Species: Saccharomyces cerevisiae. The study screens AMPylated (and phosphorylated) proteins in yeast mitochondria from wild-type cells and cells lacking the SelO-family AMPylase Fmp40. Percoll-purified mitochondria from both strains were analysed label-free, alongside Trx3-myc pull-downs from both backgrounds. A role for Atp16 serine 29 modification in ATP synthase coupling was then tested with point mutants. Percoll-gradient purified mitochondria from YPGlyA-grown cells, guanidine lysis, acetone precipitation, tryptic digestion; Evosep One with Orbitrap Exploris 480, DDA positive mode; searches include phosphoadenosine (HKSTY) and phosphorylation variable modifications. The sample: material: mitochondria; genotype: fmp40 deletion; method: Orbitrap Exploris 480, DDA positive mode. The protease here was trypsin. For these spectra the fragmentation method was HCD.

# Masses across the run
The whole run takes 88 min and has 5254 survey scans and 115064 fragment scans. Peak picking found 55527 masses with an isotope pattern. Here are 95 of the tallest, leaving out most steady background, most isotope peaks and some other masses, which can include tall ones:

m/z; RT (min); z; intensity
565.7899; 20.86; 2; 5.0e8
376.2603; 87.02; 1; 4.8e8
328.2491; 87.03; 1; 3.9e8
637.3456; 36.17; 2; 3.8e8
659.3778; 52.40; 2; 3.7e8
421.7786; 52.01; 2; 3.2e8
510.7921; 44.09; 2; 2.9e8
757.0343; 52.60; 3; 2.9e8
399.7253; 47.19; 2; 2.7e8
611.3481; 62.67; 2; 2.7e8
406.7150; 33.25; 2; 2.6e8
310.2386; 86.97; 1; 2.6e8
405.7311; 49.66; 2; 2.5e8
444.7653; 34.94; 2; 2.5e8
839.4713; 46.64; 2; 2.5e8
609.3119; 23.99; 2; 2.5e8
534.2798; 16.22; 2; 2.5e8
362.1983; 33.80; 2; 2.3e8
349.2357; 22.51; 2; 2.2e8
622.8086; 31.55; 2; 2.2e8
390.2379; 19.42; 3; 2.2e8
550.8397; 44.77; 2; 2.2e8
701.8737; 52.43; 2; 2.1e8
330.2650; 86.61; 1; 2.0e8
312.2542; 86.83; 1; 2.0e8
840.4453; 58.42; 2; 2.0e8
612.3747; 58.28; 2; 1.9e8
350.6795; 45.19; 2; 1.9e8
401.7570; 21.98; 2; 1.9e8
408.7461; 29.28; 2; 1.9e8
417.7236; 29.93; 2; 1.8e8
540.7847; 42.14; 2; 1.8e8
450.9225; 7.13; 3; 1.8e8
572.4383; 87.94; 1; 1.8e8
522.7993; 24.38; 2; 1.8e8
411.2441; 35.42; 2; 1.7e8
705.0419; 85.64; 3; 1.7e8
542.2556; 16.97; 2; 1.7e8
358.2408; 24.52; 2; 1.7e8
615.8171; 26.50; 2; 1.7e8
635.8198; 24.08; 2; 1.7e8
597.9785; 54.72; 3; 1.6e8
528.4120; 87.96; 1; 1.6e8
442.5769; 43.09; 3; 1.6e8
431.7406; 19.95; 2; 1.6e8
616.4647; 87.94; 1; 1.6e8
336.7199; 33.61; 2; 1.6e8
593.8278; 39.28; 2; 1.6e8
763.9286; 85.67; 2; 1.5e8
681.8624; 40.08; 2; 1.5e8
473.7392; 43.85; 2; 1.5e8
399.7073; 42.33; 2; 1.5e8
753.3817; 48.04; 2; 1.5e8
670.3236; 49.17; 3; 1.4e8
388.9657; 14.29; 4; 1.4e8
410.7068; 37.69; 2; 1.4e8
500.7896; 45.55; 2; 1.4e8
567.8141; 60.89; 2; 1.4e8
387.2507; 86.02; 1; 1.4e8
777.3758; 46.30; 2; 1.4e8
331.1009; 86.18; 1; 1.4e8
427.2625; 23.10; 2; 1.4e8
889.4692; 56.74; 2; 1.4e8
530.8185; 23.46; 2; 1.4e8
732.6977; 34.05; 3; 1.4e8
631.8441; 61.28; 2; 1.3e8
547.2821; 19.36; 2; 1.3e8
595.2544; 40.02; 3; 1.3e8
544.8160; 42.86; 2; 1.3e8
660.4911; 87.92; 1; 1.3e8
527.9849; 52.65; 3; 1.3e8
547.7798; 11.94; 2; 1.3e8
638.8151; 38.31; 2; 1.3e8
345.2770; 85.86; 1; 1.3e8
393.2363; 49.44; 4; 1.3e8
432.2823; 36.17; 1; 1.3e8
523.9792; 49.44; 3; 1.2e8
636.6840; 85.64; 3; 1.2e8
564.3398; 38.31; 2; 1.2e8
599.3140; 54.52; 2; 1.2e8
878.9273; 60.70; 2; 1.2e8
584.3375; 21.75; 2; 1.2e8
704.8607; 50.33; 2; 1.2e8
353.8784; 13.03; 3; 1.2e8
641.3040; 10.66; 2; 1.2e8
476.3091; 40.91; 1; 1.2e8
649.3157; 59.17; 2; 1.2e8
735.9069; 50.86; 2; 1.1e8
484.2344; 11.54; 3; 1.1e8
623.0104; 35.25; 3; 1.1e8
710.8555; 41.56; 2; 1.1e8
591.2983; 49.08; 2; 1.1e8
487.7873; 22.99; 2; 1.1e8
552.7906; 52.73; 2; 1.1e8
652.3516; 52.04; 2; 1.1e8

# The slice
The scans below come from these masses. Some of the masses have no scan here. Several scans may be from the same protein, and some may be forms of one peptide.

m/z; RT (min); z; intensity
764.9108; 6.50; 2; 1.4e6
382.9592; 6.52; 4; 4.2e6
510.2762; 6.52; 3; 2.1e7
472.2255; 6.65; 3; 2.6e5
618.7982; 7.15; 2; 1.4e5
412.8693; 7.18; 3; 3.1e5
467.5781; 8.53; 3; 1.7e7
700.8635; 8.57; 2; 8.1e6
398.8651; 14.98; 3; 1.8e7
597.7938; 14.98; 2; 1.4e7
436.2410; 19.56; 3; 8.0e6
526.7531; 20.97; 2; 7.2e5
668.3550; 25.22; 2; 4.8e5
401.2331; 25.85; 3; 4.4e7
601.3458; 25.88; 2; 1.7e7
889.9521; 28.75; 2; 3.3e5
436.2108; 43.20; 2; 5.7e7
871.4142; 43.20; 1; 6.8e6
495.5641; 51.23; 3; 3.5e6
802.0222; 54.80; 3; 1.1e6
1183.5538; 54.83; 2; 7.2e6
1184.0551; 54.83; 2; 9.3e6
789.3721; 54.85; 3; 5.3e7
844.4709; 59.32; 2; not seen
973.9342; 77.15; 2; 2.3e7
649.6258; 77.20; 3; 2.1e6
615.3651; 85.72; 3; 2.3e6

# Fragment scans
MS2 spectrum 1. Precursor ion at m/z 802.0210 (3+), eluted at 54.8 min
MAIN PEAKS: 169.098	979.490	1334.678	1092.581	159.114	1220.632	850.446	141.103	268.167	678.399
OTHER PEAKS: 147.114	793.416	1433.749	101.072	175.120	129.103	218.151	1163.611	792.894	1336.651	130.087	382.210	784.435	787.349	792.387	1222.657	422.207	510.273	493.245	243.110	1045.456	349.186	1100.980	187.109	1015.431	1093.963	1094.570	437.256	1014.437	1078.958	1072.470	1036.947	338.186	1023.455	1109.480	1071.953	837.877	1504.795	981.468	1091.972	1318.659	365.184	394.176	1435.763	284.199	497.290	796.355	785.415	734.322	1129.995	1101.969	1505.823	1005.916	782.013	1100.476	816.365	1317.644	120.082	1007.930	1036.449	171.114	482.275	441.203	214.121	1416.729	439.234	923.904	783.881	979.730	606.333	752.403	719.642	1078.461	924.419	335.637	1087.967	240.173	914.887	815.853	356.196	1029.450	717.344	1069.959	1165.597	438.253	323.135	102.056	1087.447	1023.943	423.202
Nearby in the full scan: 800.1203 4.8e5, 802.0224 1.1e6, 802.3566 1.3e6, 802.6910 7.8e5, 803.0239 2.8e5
Proposed peptide: SVQGWGDTAQEFGREELEEAK and a calcium ion in place of two protons (+37.947 Da), position not fixed by the fragments (40%)
From: Mitochondrial outer membrane protein OM45 (OM45, P16547), if the peptide is right
Annotation:
101.072: imm. Q
102.056: imm. E
120.082: imm. F
129.103: y1-H2O
130.087: y1-NH3
147.114: y1
159.114: a2
169.098: b2-H2O
187.109: b2
218.151: y2
787.349: y13^2
796.355: precursor-NH3^3
837.877: y14^2
914.887: y16-H2O^2
923.904: y16^2
1007.930: y17-H2O^2
1029.450: b18^2
1036.449: y18-H2O^2
1036.947: y18-NH3^2
1045.456: y18^2
1093.963: b19^2
1100.476: y19-H2O^2
1100.980: y19-NH3^2
1109.480: y19^2

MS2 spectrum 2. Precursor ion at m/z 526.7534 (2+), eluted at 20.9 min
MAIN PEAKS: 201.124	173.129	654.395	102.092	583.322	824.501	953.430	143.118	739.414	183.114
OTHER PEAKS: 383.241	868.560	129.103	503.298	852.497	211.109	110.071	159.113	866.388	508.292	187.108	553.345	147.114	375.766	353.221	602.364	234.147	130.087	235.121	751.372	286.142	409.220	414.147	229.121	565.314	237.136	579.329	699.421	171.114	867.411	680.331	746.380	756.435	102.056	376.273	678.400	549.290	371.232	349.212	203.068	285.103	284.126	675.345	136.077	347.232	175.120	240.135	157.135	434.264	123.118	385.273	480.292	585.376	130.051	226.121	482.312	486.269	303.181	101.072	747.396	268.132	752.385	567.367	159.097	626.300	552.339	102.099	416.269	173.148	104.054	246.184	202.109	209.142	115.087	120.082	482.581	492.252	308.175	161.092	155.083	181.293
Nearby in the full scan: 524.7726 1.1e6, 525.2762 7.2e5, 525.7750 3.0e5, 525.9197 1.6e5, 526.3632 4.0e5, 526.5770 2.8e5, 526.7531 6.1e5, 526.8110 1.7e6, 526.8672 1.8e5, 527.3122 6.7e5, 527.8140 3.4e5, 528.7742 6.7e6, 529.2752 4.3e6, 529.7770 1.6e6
Proposed peptide: VSDAMDSLSK (90%)
From: Mitochondrial outer membrane protein OM45 (OM45, P16547)
Annotation:
104.054: imm. M
129.103: y1-H2O
130.087: y1-NH3
147.114: y1
159.113: a2
187.108: b2
234.147: y2
284.126: b3-H2O
347.232: y3
434.264: y4
549.290: y5
680.331: y6
751.372: y7
866.388: y8
953.430: y9

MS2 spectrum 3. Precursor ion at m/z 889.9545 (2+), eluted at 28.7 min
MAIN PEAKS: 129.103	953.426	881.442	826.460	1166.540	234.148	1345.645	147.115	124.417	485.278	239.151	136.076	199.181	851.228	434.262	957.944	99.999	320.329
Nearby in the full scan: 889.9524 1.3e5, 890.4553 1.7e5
Against scan 2, this peptide measures about 726.40 Da heavier. Recurring here: scan 2's y1, y2, y4 and y9.
Proposed peptide: KQLDKNVSDAMDSLSK (90%)
From: Mitochondrial outer membrane protein OM45 (OM45, P16547)
Annotation:
129.103: y1-H2O
147.115: y1
234.148: y2
239.151: b2-H2O
434.262: y4
485.278: b4
881.442: precursor-NH3^2
953.426: y9
1166.540: y11
1345.645: b12

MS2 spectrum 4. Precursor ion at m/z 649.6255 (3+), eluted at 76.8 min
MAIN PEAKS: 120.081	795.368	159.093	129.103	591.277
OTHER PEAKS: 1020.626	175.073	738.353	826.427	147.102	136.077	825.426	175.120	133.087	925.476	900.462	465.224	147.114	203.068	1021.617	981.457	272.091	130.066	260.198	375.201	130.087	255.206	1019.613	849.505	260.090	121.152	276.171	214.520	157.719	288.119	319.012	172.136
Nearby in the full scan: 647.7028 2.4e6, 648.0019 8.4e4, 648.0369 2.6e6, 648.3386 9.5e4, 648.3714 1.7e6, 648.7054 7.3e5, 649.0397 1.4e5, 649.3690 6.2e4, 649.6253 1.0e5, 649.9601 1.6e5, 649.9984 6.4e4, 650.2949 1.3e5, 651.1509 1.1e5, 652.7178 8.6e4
Proposed peptide: DSSSQSIFNWGFSEAER (90%)
From: Mitochondrial outer membrane protein OM45 (OM45, P16547)
Annotation:
120.081: imm. F
159.093: imm. W
175.073: a2
175.120: y1
203.068: b2
272.091: b3-H2O
288.119: internal SEA
375.201: y3
591.277: y5
738.353: y6
795.368: y7
981.457: y8

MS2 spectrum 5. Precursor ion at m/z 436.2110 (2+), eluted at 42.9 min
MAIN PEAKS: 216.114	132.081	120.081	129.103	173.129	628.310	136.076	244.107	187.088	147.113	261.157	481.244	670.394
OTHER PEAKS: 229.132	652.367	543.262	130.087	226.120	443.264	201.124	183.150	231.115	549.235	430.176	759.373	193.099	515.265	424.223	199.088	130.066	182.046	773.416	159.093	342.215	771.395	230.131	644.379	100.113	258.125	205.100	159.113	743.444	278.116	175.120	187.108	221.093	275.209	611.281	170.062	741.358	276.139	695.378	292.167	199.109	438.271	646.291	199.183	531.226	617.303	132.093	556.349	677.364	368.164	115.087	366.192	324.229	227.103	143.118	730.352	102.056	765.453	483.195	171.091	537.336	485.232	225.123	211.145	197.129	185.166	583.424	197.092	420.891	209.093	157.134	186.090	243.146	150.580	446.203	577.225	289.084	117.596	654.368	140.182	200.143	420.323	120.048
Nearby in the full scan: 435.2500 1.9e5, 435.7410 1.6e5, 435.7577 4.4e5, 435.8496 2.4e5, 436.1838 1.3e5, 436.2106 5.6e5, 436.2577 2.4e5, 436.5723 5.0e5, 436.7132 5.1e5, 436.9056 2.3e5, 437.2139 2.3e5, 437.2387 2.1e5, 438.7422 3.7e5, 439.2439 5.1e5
Proposed peptide: GWFGYNK (99%)
From: Mitochondrial outer membrane protein OM45 (OM45, P16547)
Annotation:
120.081: imm. F
129.103: y1-H2O
130.087: y1-NH3
136.076: imm. Y
147.113: y1
159.093: imm. W
216.114: a2
243.146: y2-H2O
244.107: b2
261.157: y2
368.164: internal FGY
424.223: y3
481.244: y4
611.281: y5-NH3
628.310: y5

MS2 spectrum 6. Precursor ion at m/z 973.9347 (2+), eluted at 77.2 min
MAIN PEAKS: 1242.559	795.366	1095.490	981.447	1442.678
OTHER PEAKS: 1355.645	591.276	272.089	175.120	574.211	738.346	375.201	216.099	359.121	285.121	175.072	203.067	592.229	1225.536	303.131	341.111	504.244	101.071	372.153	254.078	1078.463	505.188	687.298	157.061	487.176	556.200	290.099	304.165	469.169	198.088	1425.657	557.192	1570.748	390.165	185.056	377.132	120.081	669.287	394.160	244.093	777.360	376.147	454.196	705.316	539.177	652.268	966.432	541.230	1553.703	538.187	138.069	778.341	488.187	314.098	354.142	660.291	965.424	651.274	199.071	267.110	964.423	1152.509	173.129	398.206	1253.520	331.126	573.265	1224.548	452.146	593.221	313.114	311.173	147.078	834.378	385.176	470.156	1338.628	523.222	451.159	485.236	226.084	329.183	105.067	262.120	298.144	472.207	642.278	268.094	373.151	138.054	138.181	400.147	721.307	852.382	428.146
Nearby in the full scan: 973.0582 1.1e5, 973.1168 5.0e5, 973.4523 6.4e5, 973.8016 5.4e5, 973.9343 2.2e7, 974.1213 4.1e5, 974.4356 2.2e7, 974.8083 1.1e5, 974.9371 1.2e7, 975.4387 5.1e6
The same neutral mass as scan 4, in a different charge state and at about the same time. The peaks in common include scan 4's b2, y1, y3, y5, y6, y7 and y8.
Proposed peptide: DSSSQSIFNWGFSEAER (99%)
From: Mitochondrial outer membrane protein OM45 (OM45, P16547)
Annotation:
101.071: imm. Q
120.081: imm. F
175.072: a2
175.120: y1
185.056: b2-H2O
198.088: internal SQ-H2O
203.067: b2
216.099: internal SQ
262.120: internal FN
272.089: b3-H2O
285.121: internal SSQ-H2O
290.099: b3
303.131: internal SSQ
304.165: y2
311.173: internal QSI-H2O
329.183: internal QSI
359.121: b4-H2O
375.201: y3
377.132: b4
390.165: internal SSSQ
487.176: b5-H2O
504.244: y4
505.188: b5
573.265: y5-H2O
574.211: b6-H2O
591.276: y5
592.229: b6
687.298: b7-H2O
705.316: b7
738.346: y6
777.360: y7-H2O
778.341: y7-NH3
795.366: y7
852.382: b8
964.423: y8-NH3
965.424: precursor-NH3^2
981.447: y8
1078.463: y9-NH3
1095.490: y9
1152.509: b10
1224.548: y10-H2O
1225.536: y10-NH3
1242.559: y10
1338.628: y11-NH3
1355.645: y11
1425.657: y12-NH3
1442.678: y12
1553.703: y13-NH3
1570.748: y13

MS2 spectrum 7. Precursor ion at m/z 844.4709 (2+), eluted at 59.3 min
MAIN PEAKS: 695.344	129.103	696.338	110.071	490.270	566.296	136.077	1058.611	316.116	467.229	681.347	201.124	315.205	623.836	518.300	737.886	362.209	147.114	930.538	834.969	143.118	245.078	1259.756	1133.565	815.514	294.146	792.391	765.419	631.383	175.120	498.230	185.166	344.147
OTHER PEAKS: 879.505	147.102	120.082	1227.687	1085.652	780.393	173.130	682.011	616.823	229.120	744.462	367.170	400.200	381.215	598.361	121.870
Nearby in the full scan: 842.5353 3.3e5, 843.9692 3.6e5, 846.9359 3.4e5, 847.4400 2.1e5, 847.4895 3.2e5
Proposed peptide: EDALSLKDALLGVSQK selected as M+1 (99%)
From: Mitochondrial outer membrane protein OM45 (OM45, P16547)
Annotation:
129.103: y1-H2O
147.114: y1
245.078: b2
316.116: b3
362.209: y3
498.230: b5-H2O
518.300: y5
631.383: y6
744.462: y7
815.514: y8
834.969: precursor-H2O^2
930.538: y9
1058.611: y10

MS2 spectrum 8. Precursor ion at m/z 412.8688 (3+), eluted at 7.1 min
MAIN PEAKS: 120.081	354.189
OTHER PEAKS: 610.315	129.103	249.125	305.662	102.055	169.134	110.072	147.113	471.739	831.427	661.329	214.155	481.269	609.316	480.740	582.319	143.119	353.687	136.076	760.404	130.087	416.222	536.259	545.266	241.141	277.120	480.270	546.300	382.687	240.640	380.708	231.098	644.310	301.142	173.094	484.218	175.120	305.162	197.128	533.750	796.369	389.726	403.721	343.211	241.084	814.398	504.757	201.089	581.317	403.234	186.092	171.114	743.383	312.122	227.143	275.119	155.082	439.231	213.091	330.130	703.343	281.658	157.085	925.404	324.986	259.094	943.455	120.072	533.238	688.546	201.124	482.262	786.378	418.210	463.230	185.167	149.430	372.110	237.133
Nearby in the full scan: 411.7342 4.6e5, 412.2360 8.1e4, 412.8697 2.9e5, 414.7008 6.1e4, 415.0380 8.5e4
Proposed peptide: FEEAVDRNEK (99%)
From: Mitochondrial outer membrane protein OM45 (OM45, P16547)
Annotation:
102.055: imm. E
120.081: imm. F
129.103: y1-H2O
130.087: y1-NH3
143.119: internal AV-CO
147.113: y1
171.114: internal AV
173.094: internal EA-CO
201.089: internal EA
231.098: internal EE-CO
241.084: internal EE-H2O
249.125: a2
259.094: internal EE
277.120: b2
312.122: internal EEA-H2O
330.130: internal EEA
380.708: y6^2
416.222: y7^2
471.739: y8-H2O^2
480.740: y8^2
536.259: y9-H2O^2
545.266: y9^2
546.300: y4
644.310: y5-NH3
661.329: y5
760.404: y6
814.398: y7-NH3
831.427: y7
943.455: y8-NH3

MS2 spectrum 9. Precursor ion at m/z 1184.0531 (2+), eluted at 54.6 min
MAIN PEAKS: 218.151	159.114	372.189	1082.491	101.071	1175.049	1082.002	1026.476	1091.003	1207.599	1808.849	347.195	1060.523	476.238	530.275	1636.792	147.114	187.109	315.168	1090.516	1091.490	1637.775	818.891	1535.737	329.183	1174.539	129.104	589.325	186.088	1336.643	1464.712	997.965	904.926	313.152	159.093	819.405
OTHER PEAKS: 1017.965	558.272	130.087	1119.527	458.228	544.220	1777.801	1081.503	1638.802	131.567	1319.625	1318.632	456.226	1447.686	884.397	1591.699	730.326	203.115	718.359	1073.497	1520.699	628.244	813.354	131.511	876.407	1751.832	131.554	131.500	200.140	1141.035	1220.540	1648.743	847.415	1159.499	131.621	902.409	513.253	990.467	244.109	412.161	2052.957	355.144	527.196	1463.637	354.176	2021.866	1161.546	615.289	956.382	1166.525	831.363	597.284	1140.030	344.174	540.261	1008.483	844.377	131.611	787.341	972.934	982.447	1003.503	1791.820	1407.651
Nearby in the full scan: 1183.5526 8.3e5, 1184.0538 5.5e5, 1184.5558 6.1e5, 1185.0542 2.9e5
Proposed peptide: SVQGWGDTAQEFGREELEEAK selected as M+1 (99%)
From: Mitochondrial outer membrane protein OM45 (OM45, P16547)
Annotation:
101.071: imm. Q
129.104: y1-H2O
130.087: y1-NH3
147.114: y1
159.093: imm. W
159.114: a2
186.088: internal QG
187.109: b2
200.140: y2-H2O
218.151: y2
244.109: internal GW
315.168: b3
329.183: y3-H2O
347.195: y3
354.176: b4-H2O
372.189: b4
458.228: y4-H2O
476.238: y4
530.275: a5
540.261: b5-H2O
558.272: b5
589.325: y5
597.284: b6-H2O
615.289: b6
718.359: y6
730.326: b7
813.354: b8-H2O
818.891: y14^2
831.363: b8
847.415: y7
876.407: y15^2
884.397: b9-H2O
902.409: b9
904.926: y16^2
997.965: y17^2
1003.503: y8
1017.965: y18-NH3^2
1026.476: y18^2
1060.523: y9
1081.503: y19-H2O^2
1082.002: y19-NH3^2
1090.516: y19^2
1140.030: y20^2
1159.499: b11
1174.539: precursor-H2O^2
1175.049: precursor-NH3^2
1207.599: y10
1318.632: y11-H2O
1319.625: y11-NH3
1336.643: y11
1447.686: y12-NH3
1464.712: y12
1535.737: y13
1636.792: y14
1648.743: b15
1751.832: y15
1777.801: b16
1791.820: y16-NH3
1808.849: y16

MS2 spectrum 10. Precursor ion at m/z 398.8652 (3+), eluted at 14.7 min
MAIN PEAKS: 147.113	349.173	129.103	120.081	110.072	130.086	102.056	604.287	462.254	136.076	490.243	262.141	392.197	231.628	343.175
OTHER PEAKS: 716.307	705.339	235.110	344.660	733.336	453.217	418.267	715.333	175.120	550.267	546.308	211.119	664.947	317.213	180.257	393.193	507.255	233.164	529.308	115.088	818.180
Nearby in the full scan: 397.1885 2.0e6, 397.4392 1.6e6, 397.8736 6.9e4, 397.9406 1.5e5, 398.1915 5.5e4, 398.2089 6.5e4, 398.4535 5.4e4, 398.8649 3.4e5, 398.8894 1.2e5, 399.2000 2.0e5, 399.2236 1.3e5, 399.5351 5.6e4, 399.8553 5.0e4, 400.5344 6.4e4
Proposed peptide: ARDFNELSDK (99%)
From: Mitochondrial outer membrane protein OM45 (OM45, P16547)
Annotation:
102.056: imm. E
120.081: imm. F
129.103: y1-H2O
130.086: y1-NH3
147.113: y1
211.119: b2-NH3
231.628: y4^2
262.141: y2
343.175: b3
344.660: y6-NH3^2
349.173: y3
393.193: precursor-NH3^3
462.254: y4
490.243: b4
604.287: b5
705.339: y6
716.307: b6-NH3
733.336: b6

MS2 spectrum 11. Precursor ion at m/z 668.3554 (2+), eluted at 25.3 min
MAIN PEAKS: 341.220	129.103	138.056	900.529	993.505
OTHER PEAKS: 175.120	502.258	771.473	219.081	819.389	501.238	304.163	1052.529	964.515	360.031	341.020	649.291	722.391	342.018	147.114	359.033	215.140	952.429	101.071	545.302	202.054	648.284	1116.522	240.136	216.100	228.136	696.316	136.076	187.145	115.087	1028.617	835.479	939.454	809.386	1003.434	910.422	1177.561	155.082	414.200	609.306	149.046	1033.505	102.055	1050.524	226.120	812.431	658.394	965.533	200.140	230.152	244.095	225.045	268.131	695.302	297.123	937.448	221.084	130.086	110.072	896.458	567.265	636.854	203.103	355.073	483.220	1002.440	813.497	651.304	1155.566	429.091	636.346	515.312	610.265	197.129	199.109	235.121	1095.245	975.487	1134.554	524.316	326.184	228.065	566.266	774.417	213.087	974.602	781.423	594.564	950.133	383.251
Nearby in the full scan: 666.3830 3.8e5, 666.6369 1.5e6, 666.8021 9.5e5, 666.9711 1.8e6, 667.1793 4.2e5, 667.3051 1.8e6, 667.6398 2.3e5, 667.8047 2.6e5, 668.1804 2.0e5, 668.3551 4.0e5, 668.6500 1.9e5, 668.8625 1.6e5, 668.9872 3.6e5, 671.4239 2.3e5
Proposed peptide: NEKELLSTVM(ox)R (90%)
From: Mitochondrial outer membrane protein OM45 (OM45, P16547)
Annotation:
102.055: imm. E
175.120: y1
216.100: a2
244.095: b2
483.220: b4-H2O
501.238: b4
609.306: y5
658.394: y6-CH4SO
722.391: y6
771.473: y7-CH4SO
835.479: y7
964.515: y8
1028.617: y9-CH4SO

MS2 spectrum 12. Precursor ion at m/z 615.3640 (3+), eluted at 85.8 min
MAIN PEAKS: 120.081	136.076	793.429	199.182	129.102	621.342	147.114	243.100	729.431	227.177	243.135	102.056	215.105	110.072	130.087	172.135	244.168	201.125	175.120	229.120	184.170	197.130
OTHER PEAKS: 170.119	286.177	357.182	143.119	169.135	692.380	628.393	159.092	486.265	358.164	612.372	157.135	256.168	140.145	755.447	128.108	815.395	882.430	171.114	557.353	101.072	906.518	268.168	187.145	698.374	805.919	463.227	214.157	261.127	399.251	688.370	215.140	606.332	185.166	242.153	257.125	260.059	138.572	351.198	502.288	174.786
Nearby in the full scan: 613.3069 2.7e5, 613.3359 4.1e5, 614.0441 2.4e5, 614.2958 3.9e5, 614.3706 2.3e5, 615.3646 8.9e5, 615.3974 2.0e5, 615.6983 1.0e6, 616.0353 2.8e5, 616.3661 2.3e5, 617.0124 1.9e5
Proposed peptide: IIVGSAALAAAITASIM(ox)VR (90%)
From: Mitochondrial outer membrane protein OM45 (OM45, P16547)
Annotation:
175.120: y1
199.182: a2
227.177: b2
612.372: b7
621.342: y5
692.380: y6
729.431: y7-CH4SO
793.429: y7
906.518: y8

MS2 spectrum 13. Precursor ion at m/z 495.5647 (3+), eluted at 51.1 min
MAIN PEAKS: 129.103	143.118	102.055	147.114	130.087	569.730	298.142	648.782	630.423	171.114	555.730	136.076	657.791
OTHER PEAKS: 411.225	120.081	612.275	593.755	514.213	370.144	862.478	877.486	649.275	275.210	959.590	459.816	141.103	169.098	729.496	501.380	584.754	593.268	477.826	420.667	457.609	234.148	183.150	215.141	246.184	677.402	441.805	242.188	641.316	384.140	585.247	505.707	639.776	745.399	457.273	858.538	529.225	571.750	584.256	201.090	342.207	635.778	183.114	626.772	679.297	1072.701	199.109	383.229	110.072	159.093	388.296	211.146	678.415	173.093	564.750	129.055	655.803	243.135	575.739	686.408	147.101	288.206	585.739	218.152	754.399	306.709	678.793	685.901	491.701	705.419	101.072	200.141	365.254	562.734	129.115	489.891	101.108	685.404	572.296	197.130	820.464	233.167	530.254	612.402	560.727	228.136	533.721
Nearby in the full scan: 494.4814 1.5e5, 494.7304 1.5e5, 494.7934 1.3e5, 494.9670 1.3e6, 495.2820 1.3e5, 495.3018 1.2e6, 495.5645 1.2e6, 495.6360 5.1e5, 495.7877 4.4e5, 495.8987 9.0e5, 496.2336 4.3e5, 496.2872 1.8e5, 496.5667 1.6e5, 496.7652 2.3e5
Proposed peptide: GLEGWGETAAQLSK with a calcium ion in place of two protons (+37.947 Da) (unlocalised) (40%)
From: Mitochondrial outer membrane protein OM45 (OM45, P16547), if the peptide is right
Annotation:
101.072: imm. Q
101.108: imm. K
102.055: imm. E
129.103: y1-H2O
130.087: y1-NH3
143.118: a2
147.114: y1
159.093: imm. W
171.114: b2
234.148: y2
489.891: precursor-NH3^3
584.754: y11-NH3^2
593.268: y11^2
648.782: y12-H2O^2
649.275: y12-NH3^2
657.791: y12^2

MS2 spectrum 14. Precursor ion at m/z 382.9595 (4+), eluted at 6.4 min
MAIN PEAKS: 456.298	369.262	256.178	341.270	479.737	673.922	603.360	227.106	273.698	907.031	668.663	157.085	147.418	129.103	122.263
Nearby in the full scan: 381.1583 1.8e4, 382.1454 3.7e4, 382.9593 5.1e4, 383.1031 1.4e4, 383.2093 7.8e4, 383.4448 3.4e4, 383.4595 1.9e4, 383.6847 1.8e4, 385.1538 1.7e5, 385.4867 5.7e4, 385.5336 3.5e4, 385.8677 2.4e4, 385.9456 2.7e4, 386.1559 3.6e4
Proposed peptide: RVISPEEDAQTRK (90%)
From: Mitochondrial outer membrane protein OM45 (OM45, P16547)
Annotation:
129.103: y1-H2O
256.178: b2
341.270: a3
369.262: b3
456.298: b4
479.737: y8-H2O^2
603.360: y5

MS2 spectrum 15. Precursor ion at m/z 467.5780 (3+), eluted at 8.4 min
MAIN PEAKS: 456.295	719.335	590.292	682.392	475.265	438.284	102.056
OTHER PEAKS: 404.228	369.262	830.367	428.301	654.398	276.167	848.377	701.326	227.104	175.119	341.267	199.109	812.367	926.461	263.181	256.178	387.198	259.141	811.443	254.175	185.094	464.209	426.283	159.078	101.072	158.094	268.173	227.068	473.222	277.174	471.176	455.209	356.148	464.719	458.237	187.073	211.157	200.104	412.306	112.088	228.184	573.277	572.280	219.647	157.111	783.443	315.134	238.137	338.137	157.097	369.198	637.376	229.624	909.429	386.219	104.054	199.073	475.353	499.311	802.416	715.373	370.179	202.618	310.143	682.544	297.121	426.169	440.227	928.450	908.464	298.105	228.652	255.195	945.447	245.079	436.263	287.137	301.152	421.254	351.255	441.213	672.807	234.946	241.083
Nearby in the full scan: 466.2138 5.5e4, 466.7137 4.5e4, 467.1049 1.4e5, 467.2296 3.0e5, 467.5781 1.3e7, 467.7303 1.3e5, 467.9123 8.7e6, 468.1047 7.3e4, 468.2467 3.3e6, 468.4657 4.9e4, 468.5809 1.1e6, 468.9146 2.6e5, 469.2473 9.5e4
Against scan 14, this peptide measures about 128.10 Da lighter. The peaks in common include that scan's b2, b3 and b4. Shifted by that mass: that scan's y5 to 475.265 (y4 here).
Proposed peptide: RVISPEEDAQTR (99%)
From: Mitochondrial outer membrane protein OM45 (OM45, P16547)
Annotation:
101.072: imm. Q
102.056: imm. E
112.088: imm. R-NH3
157.097: internal SP-CO
157.111: y1-H2O
158.094: y1-NH3
159.078: internal DA-CO
175.119: y1
185.094: internal SP
187.073: internal DA
199.109: internal PE-CO
200.104: internal AQ
202.618: y3^2
219.647: b4-H2O^2
227.068: internal ED-H2O
227.104: internal PE
228.184: a2
228.652: b4^2
229.624: y4-NH3^2
238.137: y4^2
245.079: internal ED
256.178: b2
259.141: y2-NH3
268.173: b5-H2O^2
276.167: y2
277.174: b5^2
287.137: y5-NH3^2
301.152: internal AQT
315.134: internal DAQ
338.137: internal PEE-H2O
341.267: a3
351.255: b3-H2O
356.148: internal PEE
369.262: b3
386.219: y3-H2O
387.198: y3-NH3
404.228: y3
428.301: a4
438.284: b4-H2O
456.295: b4
458.237: y4-NH3
464.209: y8-H2O^2
471.176: internal PEED
473.222: y8^2
475.265: y4
572.280: y5-H2O
573.277: y10^2
590.292: y5
654.398: a6
682.392: b6
701.326: y6-H2O
719.335: y6
830.367: y7-H2O
848.377: y7
909.429: b8-NH3
926.461: b8

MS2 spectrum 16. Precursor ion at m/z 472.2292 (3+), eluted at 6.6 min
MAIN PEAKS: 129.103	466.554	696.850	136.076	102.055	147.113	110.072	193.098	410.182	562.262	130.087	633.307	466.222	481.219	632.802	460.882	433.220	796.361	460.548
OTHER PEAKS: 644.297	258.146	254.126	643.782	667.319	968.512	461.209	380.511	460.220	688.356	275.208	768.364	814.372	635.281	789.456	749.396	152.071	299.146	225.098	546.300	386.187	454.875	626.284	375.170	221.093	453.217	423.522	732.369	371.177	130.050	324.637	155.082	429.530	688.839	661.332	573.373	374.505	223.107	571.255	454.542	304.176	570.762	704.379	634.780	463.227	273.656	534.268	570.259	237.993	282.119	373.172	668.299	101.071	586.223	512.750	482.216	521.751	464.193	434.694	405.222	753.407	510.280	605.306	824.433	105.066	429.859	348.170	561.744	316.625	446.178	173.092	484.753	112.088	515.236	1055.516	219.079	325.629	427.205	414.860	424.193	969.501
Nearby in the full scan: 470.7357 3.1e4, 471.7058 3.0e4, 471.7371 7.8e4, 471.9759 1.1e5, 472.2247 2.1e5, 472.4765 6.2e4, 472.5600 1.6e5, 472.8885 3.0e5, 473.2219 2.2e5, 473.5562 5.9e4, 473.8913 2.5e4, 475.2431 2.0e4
Proposed peptide: RFEEAVDRNEK plus a sodium ion in place of a proton (+21.982 Da), site not determined (90%)
From: Mitochondrial outer membrane protein OM45 (OM45, P16547)
Annotation:
102.055: imm. E
112.088: imm. R-NH3
129.103: y1-H2O
130.087: y1-NH3
147.113: y1
258.146: y2-H2O
273.656: y4^2
304.176: b2
373.172: y3-NH3
405.222: a3
427.205: y7^2
433.220: b3
466.222: precursor-H2O^3
466.554: precursor-NH3^3
534.268: a4
546.300: y4
561.744: b9-NH3^2
562.262: b4
570.259: b9^2
570.762: b9^2 M+1
605.306: a5
633.307: b5
634.780: b10^2
732.369: b6

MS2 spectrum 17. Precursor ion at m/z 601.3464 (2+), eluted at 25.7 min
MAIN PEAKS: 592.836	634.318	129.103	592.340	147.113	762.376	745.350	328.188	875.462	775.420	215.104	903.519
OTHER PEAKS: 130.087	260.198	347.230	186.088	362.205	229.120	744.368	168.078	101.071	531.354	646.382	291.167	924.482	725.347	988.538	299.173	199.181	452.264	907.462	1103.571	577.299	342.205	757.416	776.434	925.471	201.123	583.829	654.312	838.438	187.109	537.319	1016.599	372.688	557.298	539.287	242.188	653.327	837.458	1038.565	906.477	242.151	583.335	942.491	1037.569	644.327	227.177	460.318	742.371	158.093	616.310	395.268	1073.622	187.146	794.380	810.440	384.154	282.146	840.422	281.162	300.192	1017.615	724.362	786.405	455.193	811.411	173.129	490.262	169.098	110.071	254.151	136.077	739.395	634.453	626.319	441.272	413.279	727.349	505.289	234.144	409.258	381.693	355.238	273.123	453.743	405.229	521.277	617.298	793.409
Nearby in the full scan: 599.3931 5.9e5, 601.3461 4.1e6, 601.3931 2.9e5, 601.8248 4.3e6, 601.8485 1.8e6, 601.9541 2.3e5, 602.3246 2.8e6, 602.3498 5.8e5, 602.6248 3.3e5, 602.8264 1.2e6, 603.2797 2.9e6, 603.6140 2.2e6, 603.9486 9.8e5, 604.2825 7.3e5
Proposed peptide: QGIKEDALSLK (99%)
From: Mitochondrial outer membrane protein OM45 (OM45, P16547)
Annotation:
101.071: a1
129.103: y1-H2O
130.087: y1-NH3
147.113: y1
158.093: a2
168.078: b2-H2O
173.129: internal LS-CO
186.088: b2
201.123: internal LS
242.188: y2-H2O
260.198: y2
281.162: b3-H2O
282.146: b3-NH3
299.173: b3
347.230: y3
409.258: b4-H2O
452.264: y8^2
460.318: y4
531.354: y5
537.319: y10^2
539.287: b5-NH3
592.340: precursor-H2O^2
592.836: precursor-NH3^2
646.382: y6
653.327: b6-H2O
654.312: b6-NH3
724.362: b7-H2O
725.347: b7-NH3
742.371: b7
757.416: y7-H2O
775.420: y7
837.458: b8-H2O
838.438: b8-NH3
903.519: y8
924.482: b9-H2O
925.471: b9-NH3
942.491: b9
1016.599: y9
1037.569: b10-H2O
1038.565: b10-NH3
1073.622: y10
Probably mixed in: VDLLQGSQAGSK, 2+, precursor 601.82. Ions: b2 215.104, y2 234.144, y3 291.167, b3 328.188, y4 362.205, b4 441.272, y5 490.262, y6 577.299, y7 634.318, y8 762.376, y9 875.462, y11 1103.571

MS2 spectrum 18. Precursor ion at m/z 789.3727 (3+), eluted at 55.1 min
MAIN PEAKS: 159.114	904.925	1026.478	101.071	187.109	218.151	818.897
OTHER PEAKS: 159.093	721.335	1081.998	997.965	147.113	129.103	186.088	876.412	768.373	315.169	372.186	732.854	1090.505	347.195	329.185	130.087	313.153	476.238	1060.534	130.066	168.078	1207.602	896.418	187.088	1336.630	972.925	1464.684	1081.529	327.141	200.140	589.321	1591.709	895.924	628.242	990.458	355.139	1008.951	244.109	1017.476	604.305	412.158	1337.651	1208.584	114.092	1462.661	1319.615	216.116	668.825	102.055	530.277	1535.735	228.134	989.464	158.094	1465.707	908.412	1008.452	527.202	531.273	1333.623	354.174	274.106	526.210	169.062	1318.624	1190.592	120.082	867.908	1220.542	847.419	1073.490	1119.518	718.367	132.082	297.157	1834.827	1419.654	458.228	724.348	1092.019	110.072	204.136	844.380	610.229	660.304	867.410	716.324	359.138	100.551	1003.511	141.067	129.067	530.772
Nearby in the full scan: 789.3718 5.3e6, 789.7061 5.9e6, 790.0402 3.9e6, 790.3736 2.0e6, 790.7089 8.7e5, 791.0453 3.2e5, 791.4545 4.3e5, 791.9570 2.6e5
Proposed peptide: SVQGWGDTAQEFGREELEEAK (99%)
From: Mitochondrial outer membrane protein OM45 (OM45, P16547)
Annotation:
101.071: imm. Q
102.055: imm. E
120.082: imm. F
129.103: y1-H2O
130.087: y1-NH3
147.113: y1
158.094: internal QG-CO
159.093: imm. W
159.114: a2
186.088: internal QG
187.109: b2
200.140: y2-H2O
216.116: internal GW-CO
218.151: y2
228.134: internal VQ
244.109: internal GW
274.106: internal GDT
297.157: b3-H2O
315.169: b3
329.185: y3-H2O
347.195: y3
359.138: internal WGD
372.186: b4
458.228: y4-H2O
476.238: y4
530.772: y9^2
589.321: y5
604.305: y10^2
668.825: y11^2
718.367: y6
724.348: y12-NH3^2
732.854: y12^2
768.373: y13^2
818.897: y14^2
847.419: y7
867.410: y15-H2O^2
867.908: y15-NH3^2
876.412: y15^2
895.924: y16-H2O^2
896.418: y16-NH3^2
904.925: y16^2
997.965: y17^2
1003.511: y8
1017.476: y18-H2O^2
1026.478: y18^2
1060.534: y9
1081.998: y19-NH3^2
1090.505: y19^2
1207.602: y10
1318.624: y11-H2O
1319.615: y11-NH3
1535.735: y13

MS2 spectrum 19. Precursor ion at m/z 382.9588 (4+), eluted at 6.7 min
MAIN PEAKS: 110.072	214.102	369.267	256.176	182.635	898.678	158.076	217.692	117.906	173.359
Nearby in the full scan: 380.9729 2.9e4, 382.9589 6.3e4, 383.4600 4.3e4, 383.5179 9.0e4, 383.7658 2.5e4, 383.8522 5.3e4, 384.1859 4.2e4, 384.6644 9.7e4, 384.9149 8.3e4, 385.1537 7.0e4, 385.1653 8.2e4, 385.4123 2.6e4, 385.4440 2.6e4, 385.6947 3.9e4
Proposed peptide: RVISPEEDAQTRK (60%)
From: Mitochondrial outer membrane protein OM45 (OM45, P16547), if the peptide is right
Annotation:
256.176: b2
369.267: b3

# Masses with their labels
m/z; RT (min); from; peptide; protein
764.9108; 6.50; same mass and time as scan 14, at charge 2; RVISPEEDAQTRK; OM45
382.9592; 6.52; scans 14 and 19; RVISPEEDAQTRK; OM45
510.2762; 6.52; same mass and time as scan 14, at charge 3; RVISPEEDAQTRK; OM45
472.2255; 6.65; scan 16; RFEEAVDRNEK and a sodium ion in place of a proton (+21.982 Da), position not fixed by the fragments; OM45
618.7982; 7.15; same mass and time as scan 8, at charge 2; FEEAVDRNEK; OM45
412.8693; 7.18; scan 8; FEEAVDRNEK; OM45
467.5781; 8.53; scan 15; RVISPEEDAQTR; OM45
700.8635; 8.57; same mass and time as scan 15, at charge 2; RVISPEEDAQTR; OM45
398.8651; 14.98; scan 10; ARDFNELSDK; OM45
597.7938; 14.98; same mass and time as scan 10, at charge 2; ARDFNELSDK; OM45
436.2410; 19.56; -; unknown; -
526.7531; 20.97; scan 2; VSDAMDSLSK; OM45
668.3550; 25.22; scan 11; NEKELLSTVM(ox)R; OM45
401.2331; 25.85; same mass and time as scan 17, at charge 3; QGIKEDALSLK; OM45
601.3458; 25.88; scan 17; QGIKEDALSLK; OM45
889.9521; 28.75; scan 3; KQLDKNVSDAMDSLSK; OM45
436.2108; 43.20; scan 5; GWFGYNK; OM45
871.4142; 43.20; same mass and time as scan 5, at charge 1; GWFGYNK; OM45
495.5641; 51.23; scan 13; GLEGWGETAAQLSK + a calcium ion in place of two protons (+37.947 Da) (site open) (only a guess); OM45, if the peptide is right
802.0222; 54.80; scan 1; SVQGWGDTAQEFGREELEEAK plus a calcium ion in place of two protons (+37.947 Da), site not determined (only a guess); OM45, if the peptide is right
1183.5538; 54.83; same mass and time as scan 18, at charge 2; SVQGWGDTAQEFGREELEEAK; OM45
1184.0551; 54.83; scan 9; SVQGWGDTAQEFGREELEEAK selected as M+1; OM45
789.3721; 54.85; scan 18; SVQGWGDTAQEFGREELEEAK; OM45
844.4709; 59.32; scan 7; EDALSLKDALLGVSQK selected as M+1; OM45
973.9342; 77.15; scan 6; DSSSQSIFNWGFSEAER; OM45
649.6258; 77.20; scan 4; DSSSQSIFNWGFSEAER; OM45
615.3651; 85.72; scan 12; IIVGSAALAAAITASIM(ox)VR; OM45

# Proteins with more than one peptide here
- Scans 2, 3, 4, 5, 6, 7, 8, 9, 10, 11, 12, 14, 15, 16, 17 and 18: 14 peptides of Mitochondrial outer membrane protein OM45 (OM45, P16547). These scans cover residues 5-23, 61-80, 91-103, 111-127, 142-160, 179-188, 219-239, 263-269 and 312-327 of its 393 residues. Scans 1, 13 and 19 may belong here too.